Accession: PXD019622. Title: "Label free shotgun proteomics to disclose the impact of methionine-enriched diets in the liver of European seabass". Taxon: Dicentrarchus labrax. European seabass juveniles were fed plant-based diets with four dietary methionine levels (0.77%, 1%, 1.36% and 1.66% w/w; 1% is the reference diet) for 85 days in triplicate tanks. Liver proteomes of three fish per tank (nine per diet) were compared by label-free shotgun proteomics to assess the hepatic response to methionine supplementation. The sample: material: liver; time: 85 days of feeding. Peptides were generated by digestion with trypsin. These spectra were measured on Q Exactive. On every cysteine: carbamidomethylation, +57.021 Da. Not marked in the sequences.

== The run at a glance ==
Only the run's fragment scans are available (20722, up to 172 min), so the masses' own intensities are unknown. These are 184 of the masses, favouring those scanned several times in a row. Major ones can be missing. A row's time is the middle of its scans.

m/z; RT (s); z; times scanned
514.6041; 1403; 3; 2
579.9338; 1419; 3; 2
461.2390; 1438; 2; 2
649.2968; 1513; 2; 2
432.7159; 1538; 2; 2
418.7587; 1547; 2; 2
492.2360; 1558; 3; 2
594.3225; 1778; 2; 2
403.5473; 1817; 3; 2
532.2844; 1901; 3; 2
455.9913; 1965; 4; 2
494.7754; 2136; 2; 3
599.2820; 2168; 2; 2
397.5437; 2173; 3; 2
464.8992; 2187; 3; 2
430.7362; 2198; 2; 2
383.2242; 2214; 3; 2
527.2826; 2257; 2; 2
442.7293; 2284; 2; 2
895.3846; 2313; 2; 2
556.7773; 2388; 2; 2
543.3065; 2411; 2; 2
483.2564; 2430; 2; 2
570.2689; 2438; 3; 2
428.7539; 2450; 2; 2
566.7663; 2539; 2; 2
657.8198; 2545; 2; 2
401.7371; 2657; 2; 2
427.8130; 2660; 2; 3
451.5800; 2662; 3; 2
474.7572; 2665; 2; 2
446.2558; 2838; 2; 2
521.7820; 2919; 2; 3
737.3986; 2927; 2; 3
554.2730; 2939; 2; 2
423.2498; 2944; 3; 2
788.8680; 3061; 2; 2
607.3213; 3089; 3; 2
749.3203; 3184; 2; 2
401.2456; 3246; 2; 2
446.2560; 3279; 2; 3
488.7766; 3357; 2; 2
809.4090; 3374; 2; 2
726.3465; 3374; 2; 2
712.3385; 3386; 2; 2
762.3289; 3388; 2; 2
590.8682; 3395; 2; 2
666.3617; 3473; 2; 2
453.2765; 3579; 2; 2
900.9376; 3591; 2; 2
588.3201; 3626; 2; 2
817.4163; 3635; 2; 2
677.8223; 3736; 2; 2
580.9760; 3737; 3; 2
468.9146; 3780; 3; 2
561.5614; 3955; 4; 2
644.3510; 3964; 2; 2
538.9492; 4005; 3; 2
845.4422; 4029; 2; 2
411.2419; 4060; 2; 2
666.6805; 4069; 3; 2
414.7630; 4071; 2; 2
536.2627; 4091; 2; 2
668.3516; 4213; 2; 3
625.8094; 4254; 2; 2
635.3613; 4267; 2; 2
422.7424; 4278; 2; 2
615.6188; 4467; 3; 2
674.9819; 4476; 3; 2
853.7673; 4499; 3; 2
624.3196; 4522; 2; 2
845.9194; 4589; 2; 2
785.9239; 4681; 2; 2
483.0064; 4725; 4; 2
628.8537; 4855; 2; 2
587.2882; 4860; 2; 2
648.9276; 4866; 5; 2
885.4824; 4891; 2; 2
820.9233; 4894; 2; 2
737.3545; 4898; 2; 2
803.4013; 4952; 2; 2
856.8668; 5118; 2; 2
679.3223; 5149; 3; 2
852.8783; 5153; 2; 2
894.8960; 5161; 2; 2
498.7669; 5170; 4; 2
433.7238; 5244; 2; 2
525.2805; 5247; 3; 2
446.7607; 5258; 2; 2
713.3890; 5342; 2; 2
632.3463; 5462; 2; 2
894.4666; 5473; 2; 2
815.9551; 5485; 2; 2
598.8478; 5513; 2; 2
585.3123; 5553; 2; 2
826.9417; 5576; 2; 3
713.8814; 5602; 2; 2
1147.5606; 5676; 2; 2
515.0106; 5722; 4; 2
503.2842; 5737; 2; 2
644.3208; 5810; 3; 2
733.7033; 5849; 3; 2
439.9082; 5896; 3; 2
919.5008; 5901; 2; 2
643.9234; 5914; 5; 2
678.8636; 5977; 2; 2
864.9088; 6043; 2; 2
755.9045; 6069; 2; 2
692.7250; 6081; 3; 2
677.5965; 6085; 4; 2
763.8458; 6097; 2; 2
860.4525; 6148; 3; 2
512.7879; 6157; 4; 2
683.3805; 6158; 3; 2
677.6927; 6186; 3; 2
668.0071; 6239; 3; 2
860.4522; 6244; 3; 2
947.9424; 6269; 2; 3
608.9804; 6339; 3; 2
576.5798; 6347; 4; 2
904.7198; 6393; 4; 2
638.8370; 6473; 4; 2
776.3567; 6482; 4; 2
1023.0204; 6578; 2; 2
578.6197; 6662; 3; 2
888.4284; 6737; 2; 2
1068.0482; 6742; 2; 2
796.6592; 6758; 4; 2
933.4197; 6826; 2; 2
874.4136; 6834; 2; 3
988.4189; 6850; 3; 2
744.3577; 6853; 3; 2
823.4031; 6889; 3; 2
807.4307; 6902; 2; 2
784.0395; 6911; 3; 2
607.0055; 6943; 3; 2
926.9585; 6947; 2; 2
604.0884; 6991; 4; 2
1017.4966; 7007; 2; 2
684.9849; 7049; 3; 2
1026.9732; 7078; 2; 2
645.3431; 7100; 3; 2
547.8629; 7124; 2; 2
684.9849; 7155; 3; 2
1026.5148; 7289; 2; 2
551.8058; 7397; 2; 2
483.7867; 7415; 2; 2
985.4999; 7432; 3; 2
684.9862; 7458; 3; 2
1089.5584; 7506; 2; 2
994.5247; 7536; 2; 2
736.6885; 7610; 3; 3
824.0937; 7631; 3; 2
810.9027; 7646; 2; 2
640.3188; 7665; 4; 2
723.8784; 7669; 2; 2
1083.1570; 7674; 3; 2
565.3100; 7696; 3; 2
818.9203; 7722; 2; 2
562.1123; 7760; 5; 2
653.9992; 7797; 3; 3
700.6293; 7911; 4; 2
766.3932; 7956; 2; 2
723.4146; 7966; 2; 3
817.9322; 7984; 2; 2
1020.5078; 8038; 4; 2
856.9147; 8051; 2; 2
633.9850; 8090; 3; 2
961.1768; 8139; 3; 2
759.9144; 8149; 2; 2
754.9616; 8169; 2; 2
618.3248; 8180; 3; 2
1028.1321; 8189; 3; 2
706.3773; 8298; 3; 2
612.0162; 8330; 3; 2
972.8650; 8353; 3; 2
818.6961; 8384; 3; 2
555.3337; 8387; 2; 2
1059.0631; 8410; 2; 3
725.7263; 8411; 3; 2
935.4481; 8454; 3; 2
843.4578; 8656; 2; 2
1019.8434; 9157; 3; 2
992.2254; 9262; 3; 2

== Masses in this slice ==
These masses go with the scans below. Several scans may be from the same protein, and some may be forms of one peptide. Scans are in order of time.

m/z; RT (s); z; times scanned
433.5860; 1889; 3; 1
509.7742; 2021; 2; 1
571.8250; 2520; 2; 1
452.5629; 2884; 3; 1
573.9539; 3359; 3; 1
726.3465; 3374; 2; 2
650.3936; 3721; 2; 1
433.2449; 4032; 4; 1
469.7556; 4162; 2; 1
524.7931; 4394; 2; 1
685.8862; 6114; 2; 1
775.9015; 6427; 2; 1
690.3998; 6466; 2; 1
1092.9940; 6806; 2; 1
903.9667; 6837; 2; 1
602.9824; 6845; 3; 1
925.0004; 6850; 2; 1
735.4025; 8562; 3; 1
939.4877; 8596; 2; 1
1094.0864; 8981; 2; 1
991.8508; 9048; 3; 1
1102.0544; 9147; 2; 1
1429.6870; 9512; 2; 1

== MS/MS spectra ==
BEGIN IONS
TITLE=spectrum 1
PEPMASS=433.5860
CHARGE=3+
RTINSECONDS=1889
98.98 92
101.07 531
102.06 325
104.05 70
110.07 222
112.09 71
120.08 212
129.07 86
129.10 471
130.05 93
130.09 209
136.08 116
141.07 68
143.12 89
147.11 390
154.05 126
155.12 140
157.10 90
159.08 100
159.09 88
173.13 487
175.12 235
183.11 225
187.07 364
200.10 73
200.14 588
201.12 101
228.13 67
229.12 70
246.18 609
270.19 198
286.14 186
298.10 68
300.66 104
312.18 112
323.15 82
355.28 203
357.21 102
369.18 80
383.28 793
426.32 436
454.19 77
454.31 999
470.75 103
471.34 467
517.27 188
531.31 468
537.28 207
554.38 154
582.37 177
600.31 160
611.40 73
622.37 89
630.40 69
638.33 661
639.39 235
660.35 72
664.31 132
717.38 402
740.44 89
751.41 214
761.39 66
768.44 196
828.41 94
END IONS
What each peak is:
ion	m/z
y1	147.11
y2	246.18
y5	531.31
y6	660.35
y7	717.38
b2	270.19
b3	383.28
b4	454.31
b5	582.37
b6	639.39
b7	768.44
y1-H2O	129.10
y1-NH3	130.09
y3-H2O	357.21
y8-NH3	828.41
b6-NH3	622.37
b7-NH3	751.41
a3	355.28
a4	426.32
a5	554.38
a6	611.40
a7	740.44
GEV internal	286.14
Imm-Q	101.07
Imm-E	102.06
Imm-R-NH3	112.09
Sequences that fit: {"RLLAQGEVGEVK": "99%"}

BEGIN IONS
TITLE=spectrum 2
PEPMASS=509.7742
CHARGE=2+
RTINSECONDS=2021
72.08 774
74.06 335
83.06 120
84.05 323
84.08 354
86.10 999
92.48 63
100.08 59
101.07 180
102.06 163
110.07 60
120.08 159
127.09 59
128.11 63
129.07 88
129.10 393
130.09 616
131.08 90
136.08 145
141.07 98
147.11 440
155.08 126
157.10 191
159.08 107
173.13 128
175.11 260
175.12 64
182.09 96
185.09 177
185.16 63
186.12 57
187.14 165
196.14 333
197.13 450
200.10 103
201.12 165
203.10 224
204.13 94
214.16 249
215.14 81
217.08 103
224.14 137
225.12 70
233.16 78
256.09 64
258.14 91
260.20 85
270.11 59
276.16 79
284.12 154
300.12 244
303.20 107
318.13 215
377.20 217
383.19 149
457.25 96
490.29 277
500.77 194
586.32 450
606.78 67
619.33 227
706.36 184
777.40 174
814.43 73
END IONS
What each peak is:
ion	m/z
y1	147.11
y2	204.13
y3	303.20
y6	586.32
y8	814.43
b2	203.10
b3	318.13
y1-H2O	129.10
y1-NH3	130.09
y2-H2O	186.12
b2-H2O	185.09
b3-H2O	300.12
a1	74.06
a2	175.11
PG-CO internal	127.09
PG internal	155.08
VG internal	157.10
TD internal	217.08
PGE internal	284.12
DLPG internal	383.19
Imm-V	72.08
Imm-E-H2O	84.05
Imm-K-NH3	84.08
Imm-L/I	86.10
Imm-E	102.06
Sequences that fit: {"TTDLPGEVGK via the M+2 peak": "90%"}

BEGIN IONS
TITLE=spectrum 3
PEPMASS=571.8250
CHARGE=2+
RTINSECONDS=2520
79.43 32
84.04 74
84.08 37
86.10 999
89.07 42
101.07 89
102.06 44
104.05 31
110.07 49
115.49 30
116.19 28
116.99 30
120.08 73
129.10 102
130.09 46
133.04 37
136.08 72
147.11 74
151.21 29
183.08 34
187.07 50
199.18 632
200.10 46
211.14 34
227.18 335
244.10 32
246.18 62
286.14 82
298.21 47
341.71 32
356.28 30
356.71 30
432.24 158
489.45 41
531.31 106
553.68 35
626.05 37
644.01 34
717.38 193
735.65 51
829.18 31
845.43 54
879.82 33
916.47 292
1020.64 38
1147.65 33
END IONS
Against scan 1, this peptide measures about 156.10 Da lighter. Recurring here: that scan's y1, y2, y5 and y7. Moved by the same mass: that scan's b3 to 227.18 (b2 here), b4 to 298.21 (b3 here).
What each peak is:
ion	m/z
y1	147.11
y2	246.18
y4	432.24
y5	531.31
y7	717.38
y8	845.43
y9	916.47
b2	227.18
b3	298.21
y1-H2O	129.10
y1-NH3	130.09
a2	199.18
GE internal	187.07
AQ internal	200.10
GEV internal	286.14
Imm-E-H2O	84.04
Imm-K-NH3	84.08
Imm-L/I	86.10
Imm-Q	101.07
Imm-E	102.06
Sequences that fit: {"LLAQGEVGEVK": "99%"}

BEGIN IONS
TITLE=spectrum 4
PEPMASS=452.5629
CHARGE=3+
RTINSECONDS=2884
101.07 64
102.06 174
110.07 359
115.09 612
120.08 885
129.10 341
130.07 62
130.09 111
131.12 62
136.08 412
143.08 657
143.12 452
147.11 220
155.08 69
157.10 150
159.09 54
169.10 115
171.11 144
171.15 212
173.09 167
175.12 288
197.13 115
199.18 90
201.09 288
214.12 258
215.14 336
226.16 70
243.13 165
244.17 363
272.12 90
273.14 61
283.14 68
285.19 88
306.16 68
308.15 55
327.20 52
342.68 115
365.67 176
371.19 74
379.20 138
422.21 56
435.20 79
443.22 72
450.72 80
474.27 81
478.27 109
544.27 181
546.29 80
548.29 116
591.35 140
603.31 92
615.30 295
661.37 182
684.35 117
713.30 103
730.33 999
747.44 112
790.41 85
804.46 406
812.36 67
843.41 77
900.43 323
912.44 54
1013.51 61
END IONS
What each peak is:
ion	m/z
y1	175.12
y2	306.16
y3	443.22
y4	544.27
y5	615.30
y5++	308.15
y6	730.33
y6++	365.67
y7	843.41
y7++	422.21
y8	900.43
y8++	450.72
y9	1013.51
b2	143.08
b3	214.12
y6-NH3	713.30
a2	115.09
AAE internal	272.12
AEIG internal	371.19
Imm-E	102.06
Imm-H	110.07
Sequences that fit: {"AAAEIGIN(+0.98)ATHMR": "99%"}

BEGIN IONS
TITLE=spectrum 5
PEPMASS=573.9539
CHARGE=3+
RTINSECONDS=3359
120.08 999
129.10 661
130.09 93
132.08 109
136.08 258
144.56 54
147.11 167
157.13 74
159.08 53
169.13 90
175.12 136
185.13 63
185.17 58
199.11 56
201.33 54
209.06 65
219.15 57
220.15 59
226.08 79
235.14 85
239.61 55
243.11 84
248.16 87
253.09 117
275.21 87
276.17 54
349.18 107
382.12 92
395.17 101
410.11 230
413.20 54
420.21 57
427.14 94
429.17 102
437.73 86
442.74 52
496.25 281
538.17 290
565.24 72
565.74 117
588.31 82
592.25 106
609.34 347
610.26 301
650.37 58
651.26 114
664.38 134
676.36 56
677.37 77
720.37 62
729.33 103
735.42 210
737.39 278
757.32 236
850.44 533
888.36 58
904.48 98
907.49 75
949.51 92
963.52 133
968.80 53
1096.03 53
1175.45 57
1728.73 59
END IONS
What each peak is:
ion	m/z
y1	147.11
y2	275.21
y6	664.38
y7	735.42
y8	850.44
y9	963.52
b2	253.09
b4	395.17
b6	610.26
b7	757.32
y1-H2O	129.10
y1-NH3	130.09
b5-H2O++	239.61
b6-H2O	592.25
a7	729.33
AGN internal	243.11
Imm-F	120.08
Sequences that fit: {"HDAATNFIDAGNAFKK": "99%"}

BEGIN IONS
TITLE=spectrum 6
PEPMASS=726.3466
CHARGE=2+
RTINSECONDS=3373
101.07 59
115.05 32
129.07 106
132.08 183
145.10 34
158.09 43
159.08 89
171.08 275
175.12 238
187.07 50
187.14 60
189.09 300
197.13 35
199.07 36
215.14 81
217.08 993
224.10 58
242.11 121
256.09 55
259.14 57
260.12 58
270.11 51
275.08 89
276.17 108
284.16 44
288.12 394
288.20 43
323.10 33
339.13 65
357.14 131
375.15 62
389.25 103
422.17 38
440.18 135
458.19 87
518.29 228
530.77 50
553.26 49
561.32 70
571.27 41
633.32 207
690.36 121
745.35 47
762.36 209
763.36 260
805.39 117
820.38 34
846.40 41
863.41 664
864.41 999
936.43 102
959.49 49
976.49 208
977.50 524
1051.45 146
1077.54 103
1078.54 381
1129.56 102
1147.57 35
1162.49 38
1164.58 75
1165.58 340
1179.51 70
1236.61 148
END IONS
What each peak is:
ion	m/z
y1	175.12
y2	276.17
y3	389.25
y4	518.29
y5	633.32
y6	762.36
y7	863.41
y8	976.49
y9	1077.54
y10	1164.58
b2	217.08
b3	288.12
b4	375.15
y1-NH3	158.09
y2-NH3	259.14
b2-H2O	199.07
b3-H2O	270.11
b4-H2O	357.14
b5-H2O	458.19
b6-H2O	571.27
a2	189.09
a3	260.12
AS internal	159.08
DA internal	187.07
TL-CO internal	187.14
TL-H2O internal	197.13
TL internal	215.14
Sequences that fit: {"TDASTLTEDEITR": "99%"}

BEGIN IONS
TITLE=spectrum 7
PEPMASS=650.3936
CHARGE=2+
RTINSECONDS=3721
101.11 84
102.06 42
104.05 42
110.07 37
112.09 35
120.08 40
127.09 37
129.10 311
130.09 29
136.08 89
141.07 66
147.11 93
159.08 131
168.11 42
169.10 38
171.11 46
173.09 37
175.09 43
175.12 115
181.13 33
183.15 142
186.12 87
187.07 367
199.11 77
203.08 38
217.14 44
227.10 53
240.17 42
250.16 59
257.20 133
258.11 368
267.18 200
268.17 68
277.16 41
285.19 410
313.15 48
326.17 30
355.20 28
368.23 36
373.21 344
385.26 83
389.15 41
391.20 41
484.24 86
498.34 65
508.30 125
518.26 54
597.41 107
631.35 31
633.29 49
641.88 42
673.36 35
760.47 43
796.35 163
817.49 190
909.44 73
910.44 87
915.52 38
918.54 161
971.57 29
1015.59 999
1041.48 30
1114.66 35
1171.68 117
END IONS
What each peak is:
ion	m/z
y1	175.12
y3	385.26
y4	498.34
y5	597.41
y6	760.47
y7	817.49
y8	918.54
y9	1015.59
y9++	508.30
y10	1114.66
y11	1171.68
b2	186.12
b3	285.19
b9	915.52
y3-NH3	368.23
b2-H2O	168.11
b2-NH3	169.10
b3-H2O	267.18
b3-NH3	268.17
a1	101.11
a3	257.20
precursor-NH3++	641.88
TG-H2O internal	141.07
TG internal	159.08
PT-CO internal	171.11
PT internal	199.11
GVPT internal	355.20
PTGYV internal	518.26
PTGYVL internal	631.35
Imm-R-NH3	112.09
Imm-Y	136.08
Sequences that fit: {"KGVPTGYVLPIR": "99%"}

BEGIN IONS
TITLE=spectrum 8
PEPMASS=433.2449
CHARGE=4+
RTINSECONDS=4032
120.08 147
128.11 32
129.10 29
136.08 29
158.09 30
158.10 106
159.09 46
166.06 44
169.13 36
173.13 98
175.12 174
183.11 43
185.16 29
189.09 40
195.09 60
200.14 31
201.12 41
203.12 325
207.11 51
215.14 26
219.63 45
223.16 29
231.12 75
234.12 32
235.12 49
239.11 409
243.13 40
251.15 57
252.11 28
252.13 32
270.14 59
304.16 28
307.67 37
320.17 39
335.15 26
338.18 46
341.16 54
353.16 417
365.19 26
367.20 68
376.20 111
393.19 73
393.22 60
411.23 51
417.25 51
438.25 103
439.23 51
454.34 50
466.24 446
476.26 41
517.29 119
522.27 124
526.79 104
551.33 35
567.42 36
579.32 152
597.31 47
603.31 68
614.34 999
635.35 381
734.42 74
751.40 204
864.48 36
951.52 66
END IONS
What each peak is:
ion	m/z
y1	175.12
y4	517.29
y5	614.34
y5++	307.67
y6	751.40
y6++	376.20
y7	864.48
y8	951.52
y8++	476.26
y9++	526.79
b2	239.11
b3	353.16
b4	466.24
b5	579.32
y1-NH3	158.09
y5-NH3	597.31
b3-H2O	335.15
a4	438.25
a5	551.33
VT-CO internal	173.13
VT-H2O internal	183.11
TS internal	189.09
VT internal	201.12
IH-CO internal	223.16
HP internal	235.12
IH internal	251.15
HN internal	252.11
SIH-H2O internal	320.17
SIH internal	338.18
PGW internal	341.16
HNI internal	365.19
Imm-W	159.09
Sequences that fit: {"THNILVTSIHPGWVR": "99%"}

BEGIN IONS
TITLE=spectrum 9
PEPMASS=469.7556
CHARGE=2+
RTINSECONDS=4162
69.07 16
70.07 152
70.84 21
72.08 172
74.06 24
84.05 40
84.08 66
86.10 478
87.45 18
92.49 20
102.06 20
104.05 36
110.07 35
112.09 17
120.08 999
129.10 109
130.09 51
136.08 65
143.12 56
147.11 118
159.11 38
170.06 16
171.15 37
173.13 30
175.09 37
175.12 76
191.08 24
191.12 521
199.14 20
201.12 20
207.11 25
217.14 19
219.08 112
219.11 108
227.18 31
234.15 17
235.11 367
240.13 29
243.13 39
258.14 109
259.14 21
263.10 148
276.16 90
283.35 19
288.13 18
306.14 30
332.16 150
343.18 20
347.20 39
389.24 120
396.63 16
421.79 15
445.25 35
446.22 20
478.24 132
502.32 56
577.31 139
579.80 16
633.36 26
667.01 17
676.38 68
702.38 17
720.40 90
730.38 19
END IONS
What each peak is:
ion	m/z
y1	147.11
y2	276.16
y3	389.24
y4	502.32
y5	633.36
y6	720.40
b2	219.11
b3	306.14
y1-H2O	129.10
y1-NH3	130.09
y2-H2O	258.14
y6-H2O	702.38
b3-H2O	288.13
a2	191.12
SM-CO internal	191.08
FS-CO internal	207.11
SM internal	219.08
II internal	227.18
FS internal	235.11
IE internal	243.13
SMI internal	332.16
SMII internal	445.25
Imm-E-H2O	84.05
Imm-K-NH3	84.08
Imm-L/I	86.10
Imm-E	102.06
Imm-M	104.05
Imm-F	120.08
Sequences that fit: {"AFSMIIEK": "99%"}

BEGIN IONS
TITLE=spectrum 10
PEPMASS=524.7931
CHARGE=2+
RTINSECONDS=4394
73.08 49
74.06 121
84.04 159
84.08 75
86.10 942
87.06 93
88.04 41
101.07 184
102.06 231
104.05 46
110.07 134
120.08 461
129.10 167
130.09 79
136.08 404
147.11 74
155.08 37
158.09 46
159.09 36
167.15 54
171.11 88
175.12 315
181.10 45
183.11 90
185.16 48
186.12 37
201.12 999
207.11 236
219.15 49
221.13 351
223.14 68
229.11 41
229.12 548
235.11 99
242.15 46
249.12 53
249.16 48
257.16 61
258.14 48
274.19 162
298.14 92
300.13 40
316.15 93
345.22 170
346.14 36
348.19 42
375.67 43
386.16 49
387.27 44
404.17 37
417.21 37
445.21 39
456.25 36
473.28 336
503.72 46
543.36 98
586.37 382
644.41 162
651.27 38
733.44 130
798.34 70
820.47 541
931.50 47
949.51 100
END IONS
What each peak is:
ion	m/z
y1	175.12
y2	274.19
y3	345.22
y4	473.28
y5	586.37
y6	733.44
y7	820.47
y8	949.51
b2	229.12
b3	316.15
y1-NH3	158.09
y2-NH3	257.16
y4-NH3	456.25
y8-H2O	931.50
b3-H2O	298.14
b4-H2O	445.21
a2	201.12
AV internal	171.11
SF-CO internal	207.11
SF internal	235.11
LQ internal	242.15
SFL internal	348.19
Imm-E-H2O	84.04
Imm-L/I	86.10
Imm-Q	101.07
Imm-E	102.06
Imm-F	120.08
Sequences that fit: {"VESFLQAVR": "99%"}
Looks chimeric with: EHHQTYLDLNPTTGVIVR, 4+, precursor 524.03. Ions: y3 387.27, b3 404.17, y5 543.36, y6 644.41

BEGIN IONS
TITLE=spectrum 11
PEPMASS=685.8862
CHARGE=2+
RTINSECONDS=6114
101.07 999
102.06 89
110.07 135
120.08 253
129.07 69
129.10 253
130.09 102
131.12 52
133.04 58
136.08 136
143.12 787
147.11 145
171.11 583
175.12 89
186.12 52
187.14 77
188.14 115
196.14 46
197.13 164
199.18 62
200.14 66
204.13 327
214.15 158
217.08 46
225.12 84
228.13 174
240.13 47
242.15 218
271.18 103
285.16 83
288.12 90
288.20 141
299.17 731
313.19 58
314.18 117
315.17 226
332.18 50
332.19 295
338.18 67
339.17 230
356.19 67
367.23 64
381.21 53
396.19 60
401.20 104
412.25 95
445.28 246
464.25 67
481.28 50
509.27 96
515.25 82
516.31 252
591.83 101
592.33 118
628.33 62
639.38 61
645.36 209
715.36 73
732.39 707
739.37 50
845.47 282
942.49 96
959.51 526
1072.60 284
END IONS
What each peak is:
ion	m/z
y1	147.11
y2	204.13
y3	332.19
y4	445.28
y5	516.31
y6	645.36
y7	732.39
y8	845.47
y9	959.51
y10	1072.60
b2	171.11
b3	299.17
b4	412.25
b6	639.38
y1-H2O	129.10
y1-NH3	130.09
y2-H2O	186.12
y3-H2O	314.18
y3-NH3	315.17
y6-NH3	628.33
y7-NH3	715.36
y9-NH3	942.49
y11-H2O++	591.83
b5-NH3	509.27
a2	143.12
a3	271.18
IN-CO internal	200.14
LQ-CO internal	214.15
SE internal	217.08
IN internal	228.13
LQ internal	242.15
SEA internal	288.12
ALQ internal	313.19
QIN internal	356.19
LSEA internal	401.20
Imm-Q	101.07
Imm-E	102.06
y11-H2O++ isotope	592.33
Sequences that fit: {"GLQINLSEALQGK": "99%"}

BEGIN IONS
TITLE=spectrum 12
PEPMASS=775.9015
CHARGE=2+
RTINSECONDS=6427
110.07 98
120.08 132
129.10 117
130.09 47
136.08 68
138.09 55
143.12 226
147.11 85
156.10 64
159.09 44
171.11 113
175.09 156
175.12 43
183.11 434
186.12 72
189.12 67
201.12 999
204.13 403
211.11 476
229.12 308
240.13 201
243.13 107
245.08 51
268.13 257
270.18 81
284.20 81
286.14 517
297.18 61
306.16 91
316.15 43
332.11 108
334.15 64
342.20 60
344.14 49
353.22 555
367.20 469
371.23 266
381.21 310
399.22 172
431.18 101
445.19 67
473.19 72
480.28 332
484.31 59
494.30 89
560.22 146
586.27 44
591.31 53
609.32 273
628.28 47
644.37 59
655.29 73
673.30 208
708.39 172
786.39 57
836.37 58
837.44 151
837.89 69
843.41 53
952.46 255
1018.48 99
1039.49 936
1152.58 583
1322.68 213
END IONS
What each peak is:
ion	m/z
y1	147.11
y2	204.13
y3	367.20
y4	480.28
y5	609.32
y6	708.39
y7	837.44
y8	952.46
y9	1039.49
y10	1152.58
y12	1322.68
b2	229.12
b3	286.14
b4	399.22
b8	843.41
y1-H2O	129.10
y1-NH3	130.09
y2-H2O	186.12
y5-H2O	591.31
b2-H2O	211.11
b3-H2O	268.13
b4-H2O	381.21
b5-H2O	494.30
a2	201.12
a4	371.23
GL-CO internal	143.12
GL internal	171.11
EL internal	243.13
DE internal	245.08
VGL internal	270.18
GLL internal	284.20
LSD internal	316.15
SDE internal	332.11
VEL internal	342.20
DEV internal	344.14
SDEV internal	431.18
LSDE internal	445.19
DEVE internal	473.19
Imm-Y	136.08
Sequences that fit: {"EVGLLSDEVELYGK": "99%"}

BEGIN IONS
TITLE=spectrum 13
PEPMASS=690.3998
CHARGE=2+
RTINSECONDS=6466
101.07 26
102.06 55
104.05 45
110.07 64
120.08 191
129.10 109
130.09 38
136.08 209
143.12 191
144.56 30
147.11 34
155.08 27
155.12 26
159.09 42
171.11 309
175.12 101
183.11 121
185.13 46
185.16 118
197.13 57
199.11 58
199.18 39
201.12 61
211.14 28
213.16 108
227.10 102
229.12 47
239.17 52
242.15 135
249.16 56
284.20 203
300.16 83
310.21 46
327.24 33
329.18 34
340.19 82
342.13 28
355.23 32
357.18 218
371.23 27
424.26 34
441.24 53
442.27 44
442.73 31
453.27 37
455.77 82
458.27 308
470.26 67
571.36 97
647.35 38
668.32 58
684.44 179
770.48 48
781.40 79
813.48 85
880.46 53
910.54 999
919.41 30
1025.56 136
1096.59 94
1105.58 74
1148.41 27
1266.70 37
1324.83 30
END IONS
What each peak is:
ion	m/z
y1	175.12
y4	458.27
y5	571.36
y6	684.44
y7	813.48
y8	910.54
y8++	455.77
y9	1025.56
y10	1096.59
y12	1266.70
b2	171.11
b3	284.20
b4	355.23
b5	470.26
y4-NH3	441.24
a2	143.12
a4	327.24
a5	442.27
LA internal	185.13
PE-CO internal	199.11
LP internal	211.14
PE internal	227.10
GLA internal	242.15
LAD internal	300.16
PEL internal	340.19
DPE internal	342.13
GLAD internal	357.18
PELL internal	453.27
Imm-E	102.06
Sequences that fit: {"IGLADPELLPSVR": "99%"}
Looks chimeric with: YLGPAVLMQAYR, 2+, precursor 691.37. Ions: y5 668.32, y6 781.40, y7 880.46, y10 1105.58

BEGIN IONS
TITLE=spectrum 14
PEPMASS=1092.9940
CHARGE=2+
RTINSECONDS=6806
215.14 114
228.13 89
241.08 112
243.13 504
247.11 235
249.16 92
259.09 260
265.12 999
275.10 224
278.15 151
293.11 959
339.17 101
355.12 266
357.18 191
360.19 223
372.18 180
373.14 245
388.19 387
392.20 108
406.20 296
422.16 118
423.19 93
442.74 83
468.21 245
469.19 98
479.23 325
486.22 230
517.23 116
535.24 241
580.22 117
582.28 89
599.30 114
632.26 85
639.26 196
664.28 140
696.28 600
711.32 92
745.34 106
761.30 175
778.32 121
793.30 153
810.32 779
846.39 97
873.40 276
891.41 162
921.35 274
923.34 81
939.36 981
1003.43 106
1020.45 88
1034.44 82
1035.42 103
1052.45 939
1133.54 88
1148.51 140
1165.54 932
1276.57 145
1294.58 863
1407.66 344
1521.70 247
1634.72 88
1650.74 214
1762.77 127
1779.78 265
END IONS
What each peak is:
ion	m/z
y2	278.15
y3	392.20
y4	479.23
y5	639.26
y6	696.28
y7	810.32
y8	939.36
y9	1052.45
y10	1165.54
y11	1294.58
y12	1407.66
y13	1521.70
y14	1650.74
y15	1779.78
b2	293.11
b3	406.20
b4	535.24
b5	664.28
b6	778.32
b7	891.41
b8	1020.45
b9	1133.54
y7-NH3	793.30
y8-H2O	921.35
y9-H2O	1034.44
y9-NH3	1035.42
y10-NH3	1148.51
y11-H2O	1276.57
y15-NH3	1762.77
b2-H2O	275.10
b3-H2O	388.19
b4-H2O	517.23
b6-NH3	761.30
b7-H2O	873.40
b8-NH3	1003.43
a2	265.12
IE-CO internal	215.14
NL internal	228.13
EE-H2O internal	241.08
IE internal	243.13
EE internal	259.09
ENL-H2O internal	339.17
EEN-H2O internal	355.12
ENL internal	357.18
IEE internal	372.18
EEN internal	373.14
IEEN internal	486.22
Sequences that fit: {"EYIEENLELLENGCSNMK": "99%"}

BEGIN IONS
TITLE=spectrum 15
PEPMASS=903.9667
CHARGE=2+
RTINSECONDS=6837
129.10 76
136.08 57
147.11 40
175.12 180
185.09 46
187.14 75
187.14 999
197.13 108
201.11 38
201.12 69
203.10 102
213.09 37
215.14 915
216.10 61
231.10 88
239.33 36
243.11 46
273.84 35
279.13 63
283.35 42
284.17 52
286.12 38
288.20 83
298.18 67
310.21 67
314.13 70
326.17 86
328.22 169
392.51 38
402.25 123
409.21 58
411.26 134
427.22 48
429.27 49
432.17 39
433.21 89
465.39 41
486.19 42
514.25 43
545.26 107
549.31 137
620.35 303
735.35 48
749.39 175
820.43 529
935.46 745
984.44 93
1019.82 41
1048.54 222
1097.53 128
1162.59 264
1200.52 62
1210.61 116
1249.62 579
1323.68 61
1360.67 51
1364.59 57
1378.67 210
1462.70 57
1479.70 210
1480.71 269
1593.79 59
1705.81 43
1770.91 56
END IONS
What each peak is:
ion	m/z
y1	175.12
y2	288.20
y3	402.25
y4	549.31
y5	620.35
y6	749.39
y7	820.43
y8	935.46
y9	1048.54
y10	1162.59
y11	1249.62
y12	1378.67
y13	1479.70
b2	215.14
b3	328.22
b4	429.27
b2-H2O	197.13
b3-H2O	310.21
b4-H2O	411.26
a2	187.14
TE-CO internal	203.10
TE-H2O internal	213.09
TE internal	231.10
TESN internal	432.17
y13 isotope	1480.71
Sequences that fit: {"TLLTESNIDAEAFNLR": "99%"}
Looks chimeric with: NENQLIIFADDTYPR, 2+, precursor 904.94. Ions: b4 486.19, y8 984.44, y9 1097.53, y10 1210.61

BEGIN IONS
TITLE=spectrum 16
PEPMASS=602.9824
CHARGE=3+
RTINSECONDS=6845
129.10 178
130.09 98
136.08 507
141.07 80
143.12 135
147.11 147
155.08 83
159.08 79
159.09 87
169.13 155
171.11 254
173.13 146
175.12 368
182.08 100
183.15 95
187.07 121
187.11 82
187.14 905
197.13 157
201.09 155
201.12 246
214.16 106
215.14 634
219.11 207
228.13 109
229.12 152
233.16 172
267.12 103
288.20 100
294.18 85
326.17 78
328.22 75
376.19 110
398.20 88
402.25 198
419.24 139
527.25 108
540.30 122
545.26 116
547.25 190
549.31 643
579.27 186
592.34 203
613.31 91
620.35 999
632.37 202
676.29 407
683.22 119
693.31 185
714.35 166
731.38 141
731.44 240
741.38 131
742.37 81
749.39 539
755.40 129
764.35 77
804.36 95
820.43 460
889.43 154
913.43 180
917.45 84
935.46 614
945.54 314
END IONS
The same neutral mass as scan 15, at another charge and at about the same time. The peaks in common include that scan's y1, y2, y3, y4, y5, y6, y7 and y8.
What each peak is:
ion	m/z
y1	175.12
y2	288.20
y3	402.25
y4	549.31
y5	620.35
y6	749.39
y7	820.43
y8	935.46
b2	215.14
b3	328.22
y6-H2O	731.38
y8-H2O	917.45
b2-H2O	197.13
b5-H2O	540.30
b7-H2O	741.38
b7-NH3	742.37
a2	187.14
DA-CO internal	159.08
DA internal	187.07
AE internal	201.09
ID-CO internal	201.12
AF internal	219.11
NI internal	228.13
ID internal	229.12
Sequences that fit: {"TLLTESNIDAEAFNLR": "99%"}

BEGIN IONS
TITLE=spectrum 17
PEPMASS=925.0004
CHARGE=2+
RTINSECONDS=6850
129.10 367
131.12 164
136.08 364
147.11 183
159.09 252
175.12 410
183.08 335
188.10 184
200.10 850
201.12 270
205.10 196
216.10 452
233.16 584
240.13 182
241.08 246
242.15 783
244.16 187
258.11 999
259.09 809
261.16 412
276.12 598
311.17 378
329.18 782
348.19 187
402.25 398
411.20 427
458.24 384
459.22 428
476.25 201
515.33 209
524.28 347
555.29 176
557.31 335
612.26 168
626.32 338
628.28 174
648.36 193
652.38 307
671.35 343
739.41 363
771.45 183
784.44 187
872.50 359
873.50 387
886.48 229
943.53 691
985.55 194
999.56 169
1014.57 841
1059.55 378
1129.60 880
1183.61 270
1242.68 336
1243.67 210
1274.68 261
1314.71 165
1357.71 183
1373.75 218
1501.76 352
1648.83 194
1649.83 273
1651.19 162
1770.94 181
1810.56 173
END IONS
What each peak is:
ion	m/z
y2	276.12
y11	1059.55
y13	1274.68
y14	1373.75
b2	216.10
b3	329.18
b4	476.25
b12	1129.60
y2-H2O	258.11
y2-NH3	259.09
b3-H2O	311.17
b4-H2O	458.24
b4-NH3	459.22
b5-H2O	557.31
b13-NH3	1183.61
b14-H2O++	648.36
a2	188.10
GAA internal	200.10
SLF internal	348.19
PGGGAA internal	411.20
Sequences that fit: {"QSLFVSKPGGGAAIFLQE": "90%"}

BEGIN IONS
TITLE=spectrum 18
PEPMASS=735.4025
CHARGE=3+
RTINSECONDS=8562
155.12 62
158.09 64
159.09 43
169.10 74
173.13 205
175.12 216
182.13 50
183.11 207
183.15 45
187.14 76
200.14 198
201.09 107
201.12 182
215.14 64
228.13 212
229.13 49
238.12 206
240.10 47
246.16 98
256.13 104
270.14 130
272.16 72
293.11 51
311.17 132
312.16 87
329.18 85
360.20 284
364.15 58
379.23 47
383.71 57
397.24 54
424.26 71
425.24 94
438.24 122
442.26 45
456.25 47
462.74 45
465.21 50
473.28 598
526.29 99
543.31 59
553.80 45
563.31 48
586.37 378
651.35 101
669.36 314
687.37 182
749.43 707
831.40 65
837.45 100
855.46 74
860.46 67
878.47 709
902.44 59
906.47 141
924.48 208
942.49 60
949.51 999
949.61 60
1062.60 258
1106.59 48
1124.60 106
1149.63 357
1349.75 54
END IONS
What each peak is:
ion	m/z
y1	175.12
y2	246.16
y3	360.20
y4	473.28
y5	586.37
y6	749.43
y7	878.47
y8	949.51
y9	1062.60
y10	1149.63
y12	1349.75
b2	228.13
b3	329.18
b4	442.26
b5	543.31
b7	687.37
b9	855.46
b10	942.49
y1-NH3	158.09
y2-NH3	229.13
y4-NH3	456.25
y7-H2O	860.46
b3-H2O	311.17
b3-NH3	312.16
b4-H2O	424.26
b4-NH3	425.24
b5-NH3	526.29
b7-H2O	669.36
b9-H2O	837.45
b10-H2O	924.48
b12-H2O	1124.60
a2	200.14
PA internal	169.10
VT-CO internal	173.13
VT-H2O internal	183.11
TI-CO internal	187.14
AE internal	201.09
VT internal	201.12
TI internal	215.14
SPA-H2O internal	238.12
SPA internal	256.13
ITG internal	272.16
EY internal	293.11
AEY internal	364.15
Sequences that fit: {"QVTITGSPASISLAEYLINAR": "99%"}

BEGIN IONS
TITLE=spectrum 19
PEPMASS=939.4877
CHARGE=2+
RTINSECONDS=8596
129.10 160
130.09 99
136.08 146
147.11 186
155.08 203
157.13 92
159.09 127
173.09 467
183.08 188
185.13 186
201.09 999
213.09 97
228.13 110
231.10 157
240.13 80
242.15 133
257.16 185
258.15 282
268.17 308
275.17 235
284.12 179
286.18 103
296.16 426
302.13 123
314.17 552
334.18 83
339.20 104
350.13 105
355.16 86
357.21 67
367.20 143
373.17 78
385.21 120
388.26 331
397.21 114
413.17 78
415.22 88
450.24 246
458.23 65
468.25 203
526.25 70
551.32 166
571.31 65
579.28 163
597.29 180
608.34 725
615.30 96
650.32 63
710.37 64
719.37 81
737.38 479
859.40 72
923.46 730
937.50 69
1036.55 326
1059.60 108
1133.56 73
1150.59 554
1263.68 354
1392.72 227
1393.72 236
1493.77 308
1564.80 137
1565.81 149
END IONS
What each peak is: none
Sequences that fit: unassigned

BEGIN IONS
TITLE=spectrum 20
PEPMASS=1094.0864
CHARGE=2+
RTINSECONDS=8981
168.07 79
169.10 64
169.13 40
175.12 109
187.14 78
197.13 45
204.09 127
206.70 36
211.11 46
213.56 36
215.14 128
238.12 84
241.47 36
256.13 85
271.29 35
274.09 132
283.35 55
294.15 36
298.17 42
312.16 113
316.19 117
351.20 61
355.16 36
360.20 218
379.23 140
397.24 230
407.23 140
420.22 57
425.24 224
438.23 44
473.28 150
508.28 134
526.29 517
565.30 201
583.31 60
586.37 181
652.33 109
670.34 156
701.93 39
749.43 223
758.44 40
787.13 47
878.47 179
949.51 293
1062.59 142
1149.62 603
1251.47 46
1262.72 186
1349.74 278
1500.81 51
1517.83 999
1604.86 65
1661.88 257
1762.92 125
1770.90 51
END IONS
Compared with scan 18, the neutral mass is about 17.03 Da lighter. Recurring here: scan 18's y4, y5, y6, y7, y8, y9, y10 and y12. Shifted by that mass: scan 18's b2 to 211.11, b3 to 312.16, b4 to 425.24, b5 to 526.29, b7 to 670.34.
What each peak is:
ion	m/z
y1	175.12
y3	360.20
y4	473.28
y5	586.37
y6	749.43
y7	878.47
y8	949.51
y9	1062.59
y10	1149.62
y11	1262.72
y12	1349.74
y14	1517.83
y15	1604.86
y16	1661.88
y17	1762.92
b2	211.11
b3	312.16
b4	425.24
b5	526.29
b6	583.31
b7	670.34
y14-NH3	1500.81
b3-H2O	294.15
b4-H2O	407.23
b5-H2O	508.28
b6-H2O	565.30
b7-H2O	652.33
a4	397.24
PA internal	169.10
TI-CO internal	187.14
TI-H2O internal	197.13
TI internal	215.14
SPA-H2O internal	238.12
SPA internal	256.13
TIT-H2O internal	298.17
TIT internal	316.19
Sequences that fit: {"(-17.03)-QVTITGSPASISLAEYLINAR": "99%"}

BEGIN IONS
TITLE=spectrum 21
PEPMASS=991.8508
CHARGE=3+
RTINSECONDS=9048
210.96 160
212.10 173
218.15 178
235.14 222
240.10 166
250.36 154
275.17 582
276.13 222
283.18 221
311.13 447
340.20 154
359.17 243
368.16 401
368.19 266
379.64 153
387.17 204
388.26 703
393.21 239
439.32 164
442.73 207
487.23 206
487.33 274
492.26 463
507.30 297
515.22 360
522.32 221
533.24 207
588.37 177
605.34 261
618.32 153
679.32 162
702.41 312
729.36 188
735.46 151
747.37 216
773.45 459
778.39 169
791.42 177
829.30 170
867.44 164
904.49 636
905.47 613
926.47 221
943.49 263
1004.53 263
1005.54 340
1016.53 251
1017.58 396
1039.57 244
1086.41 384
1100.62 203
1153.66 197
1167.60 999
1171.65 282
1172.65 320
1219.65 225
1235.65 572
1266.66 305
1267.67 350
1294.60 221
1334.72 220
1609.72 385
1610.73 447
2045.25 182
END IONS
What each peak is:
ion	m/z
y2	218.15
y3	275.17
y4	388.26
y5	487.33
y6	588.37
y7	702.41
y8	773.45
y9	904.49
y10	1017.58
y12	1235.65
y12++	618.32
y13	1334.72
b5	533.24
b7	747.37
b9	943.49
y11-CH4SO	1100.62
y12-CH4SO	1171.65
b2-H2O	240.10
b3-H2O	311.13
b4-H2O	368.16
b5-H2O	515.22
b7-H2O	729.36
b9-NH3	926.47
PGG internal	212.10
AGF internal	276.13
PGGVG internal	368.19
GPMT internal	387.17
PVPGGV internal	507.30
y12-CH4SO isotope	1172.65
Sequences that fit: {"EQAGFITPVPGGVGPMTVAM(+15.99)LMANTVLGAK": "85%"}

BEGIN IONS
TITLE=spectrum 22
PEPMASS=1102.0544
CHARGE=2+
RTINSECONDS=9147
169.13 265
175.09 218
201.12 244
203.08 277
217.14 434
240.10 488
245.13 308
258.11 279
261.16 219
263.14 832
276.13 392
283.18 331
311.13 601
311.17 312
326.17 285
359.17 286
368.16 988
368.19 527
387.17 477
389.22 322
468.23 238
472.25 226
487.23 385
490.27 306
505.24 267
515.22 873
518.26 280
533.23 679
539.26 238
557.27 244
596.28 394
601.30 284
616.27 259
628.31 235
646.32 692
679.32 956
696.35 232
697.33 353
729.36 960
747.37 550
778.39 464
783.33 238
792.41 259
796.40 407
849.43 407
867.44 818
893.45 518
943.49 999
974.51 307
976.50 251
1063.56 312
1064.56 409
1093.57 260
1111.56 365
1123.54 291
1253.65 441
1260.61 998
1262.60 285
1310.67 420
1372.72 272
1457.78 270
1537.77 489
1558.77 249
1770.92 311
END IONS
Compared with scan 21, this peptide measures about 770.44 Da lighter. Recurring here: scan 21's b5, b7 and b9.
What each peak is:
ion	m/z
y2	263.14
y13	1260.61
b2	258.11
b5	533.23
b6	646.32
b7	747.37
b9	943.49
b13	1253.65
b14	1310.67
y2-H2O	245.13
b2-H2O	240.10
b3-H2O	311.13
b4-H2O	368.16
b5-H2O	515.22
b6-H2O	628.31
b7-H2O	729.36
a5	505.24
AGF internal	276.13
VPGG internal	311.17
PGGVG internal	368.19
GPMT internal	387.17
AGFI internal	389.22
Sequences that fit: {"EQAGFITPVPGGVGPMTVAMLM": "90%"}

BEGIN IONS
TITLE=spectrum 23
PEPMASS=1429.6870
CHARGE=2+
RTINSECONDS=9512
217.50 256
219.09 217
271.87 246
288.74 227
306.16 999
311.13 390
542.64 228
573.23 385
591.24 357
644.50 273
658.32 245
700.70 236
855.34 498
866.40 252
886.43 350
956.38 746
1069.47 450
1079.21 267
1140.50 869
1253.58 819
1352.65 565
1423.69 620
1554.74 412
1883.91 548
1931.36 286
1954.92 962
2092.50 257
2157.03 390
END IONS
What each peak is:
ion	m/z
y2	306.16
y7	855.34
y8	956.38
y9	1069.47
y10	1140.50
y11	1253.58
y12	1352.65
y13	1423.69
y14	1554.74
y17	1883.91
y18	1954.92
b5	591.24
b3-H2O	311.13
b5-H2O	573.23
b8-H2O	886.43
Sequences that fit: {"EAQFDITVASEIMAVLALTSSMEDMR": "90%"}

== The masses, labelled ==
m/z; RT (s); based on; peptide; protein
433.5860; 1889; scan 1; RLLAQGEVGEVK; dhdh.2
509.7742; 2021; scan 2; TTDLPGEVGK via the M+2 peak; C-1-tetrahydrofolate synthase, cytoplasmic (A0A8C4EMD1)
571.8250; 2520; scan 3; LLAQGEVGEVK; dhdh.2
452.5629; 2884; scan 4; AAAEIGIN(+0.98)ATHMR; C-1-tetrahydrofolate synthase, cytoplasmic (A0A8C4EMD1)
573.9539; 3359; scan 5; HDAATNFIDAGNAFKK; N-ethylmaleimide-sensitive factor attachment protein, alpha b (A0A8P4KAY0)
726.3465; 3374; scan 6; TDASTLTEDEITR; C-1-tetrahydrofolate synthase, cytoplasmic (A0A8C4EMD1)
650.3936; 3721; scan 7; KGVPTGYVLPIR; C-1-tetrahydrofolate synthase, cytoplasmic (A0A8C4EMD1)
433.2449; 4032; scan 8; THNILVTSIHPGWVR; C-factor (A0A8P4FXY7)
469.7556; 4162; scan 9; AFSMIIEK; PCBP2
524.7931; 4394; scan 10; VESFLQAVR; galk2
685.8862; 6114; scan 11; GLQINLSEALQGK; Aspartyl beta-hydroxylase/Triadin domain-containing protein (A0A8P4K9W9)
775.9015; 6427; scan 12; EVGLLSDEVELYGK; C-1-tetrahydrofolate synthase, cytoplasmic (A0A8C4EMD1)
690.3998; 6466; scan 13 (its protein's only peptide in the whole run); IGLADPELLPSVR; aifm2 (rests on one peptide)
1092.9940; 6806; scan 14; EYIEENLELLENGCSNMK; C-1-tetrahydrofolate synthase, cytoplasmic (A0A8C4EMD1)
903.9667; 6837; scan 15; TLLTESNIDAEAFNLR; ankfy1
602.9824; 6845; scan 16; TLLTESNIDAEAFNLR; ankfy1
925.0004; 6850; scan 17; QSLFVSKPGGGAAIFLQE; galk2
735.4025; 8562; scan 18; QVTITGSPASISLAEYLINAR; PCBP2
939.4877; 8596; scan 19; unlabelled; -
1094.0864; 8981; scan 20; (-17.03)-QVTITGSPASISLAEYLINAR; PCBP2
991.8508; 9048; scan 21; EQAGFITPVPGGVGPMTVAM(+15.99)LMANTVLGAK; C-1-tetrahydrofolate synthase, cytoplasmic (A0A8C4EMD1)
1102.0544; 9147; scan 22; EQAGFITPVPGGVGPMTVAMLM; C-1-tetrahydrofolate synthase, cytoplasmic (A0A8C4EMD1)
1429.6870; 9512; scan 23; EAQFDITVASEIMAVLALTSSMEDMR; C-1-tetrahydrofolate synthase, cytoplasmic (A0A8C4EMD1)

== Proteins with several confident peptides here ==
- Scans 1 and 3: 2 peptides of Trans-1,2-dihydrobenzene-1,2-diol dehydrogenase (dhdh.2, A0A8P4K8B3). These scans cover residues 137-148 of its 334 residues.
- Scans 2, 4, 6, 7, 12, 14, 21, 22 and 23: 9 peptides of C-1-tetrahydrofolate synthase, cytoplasmic (A0A8C4EMD1). These scans cover residues 85-97, 225-234, 289-318, 363-376, 531-543, 584-609, 748-765 and 904-915 of its 961 residues.
- Scans 9, 18 and 20: 2 peptides of PolyrC-binding protein 2 (PCBP2, E6ZF98). These scans cover residues 71-78 and 286-306 of its 306 residues.
- Scans 10 and 17: 2 peptides of N-acetylgalactosamine kinase (galk2, A0A8C4EIR2). These scans cover residues 417-425 and 441-458 of its 458 residues.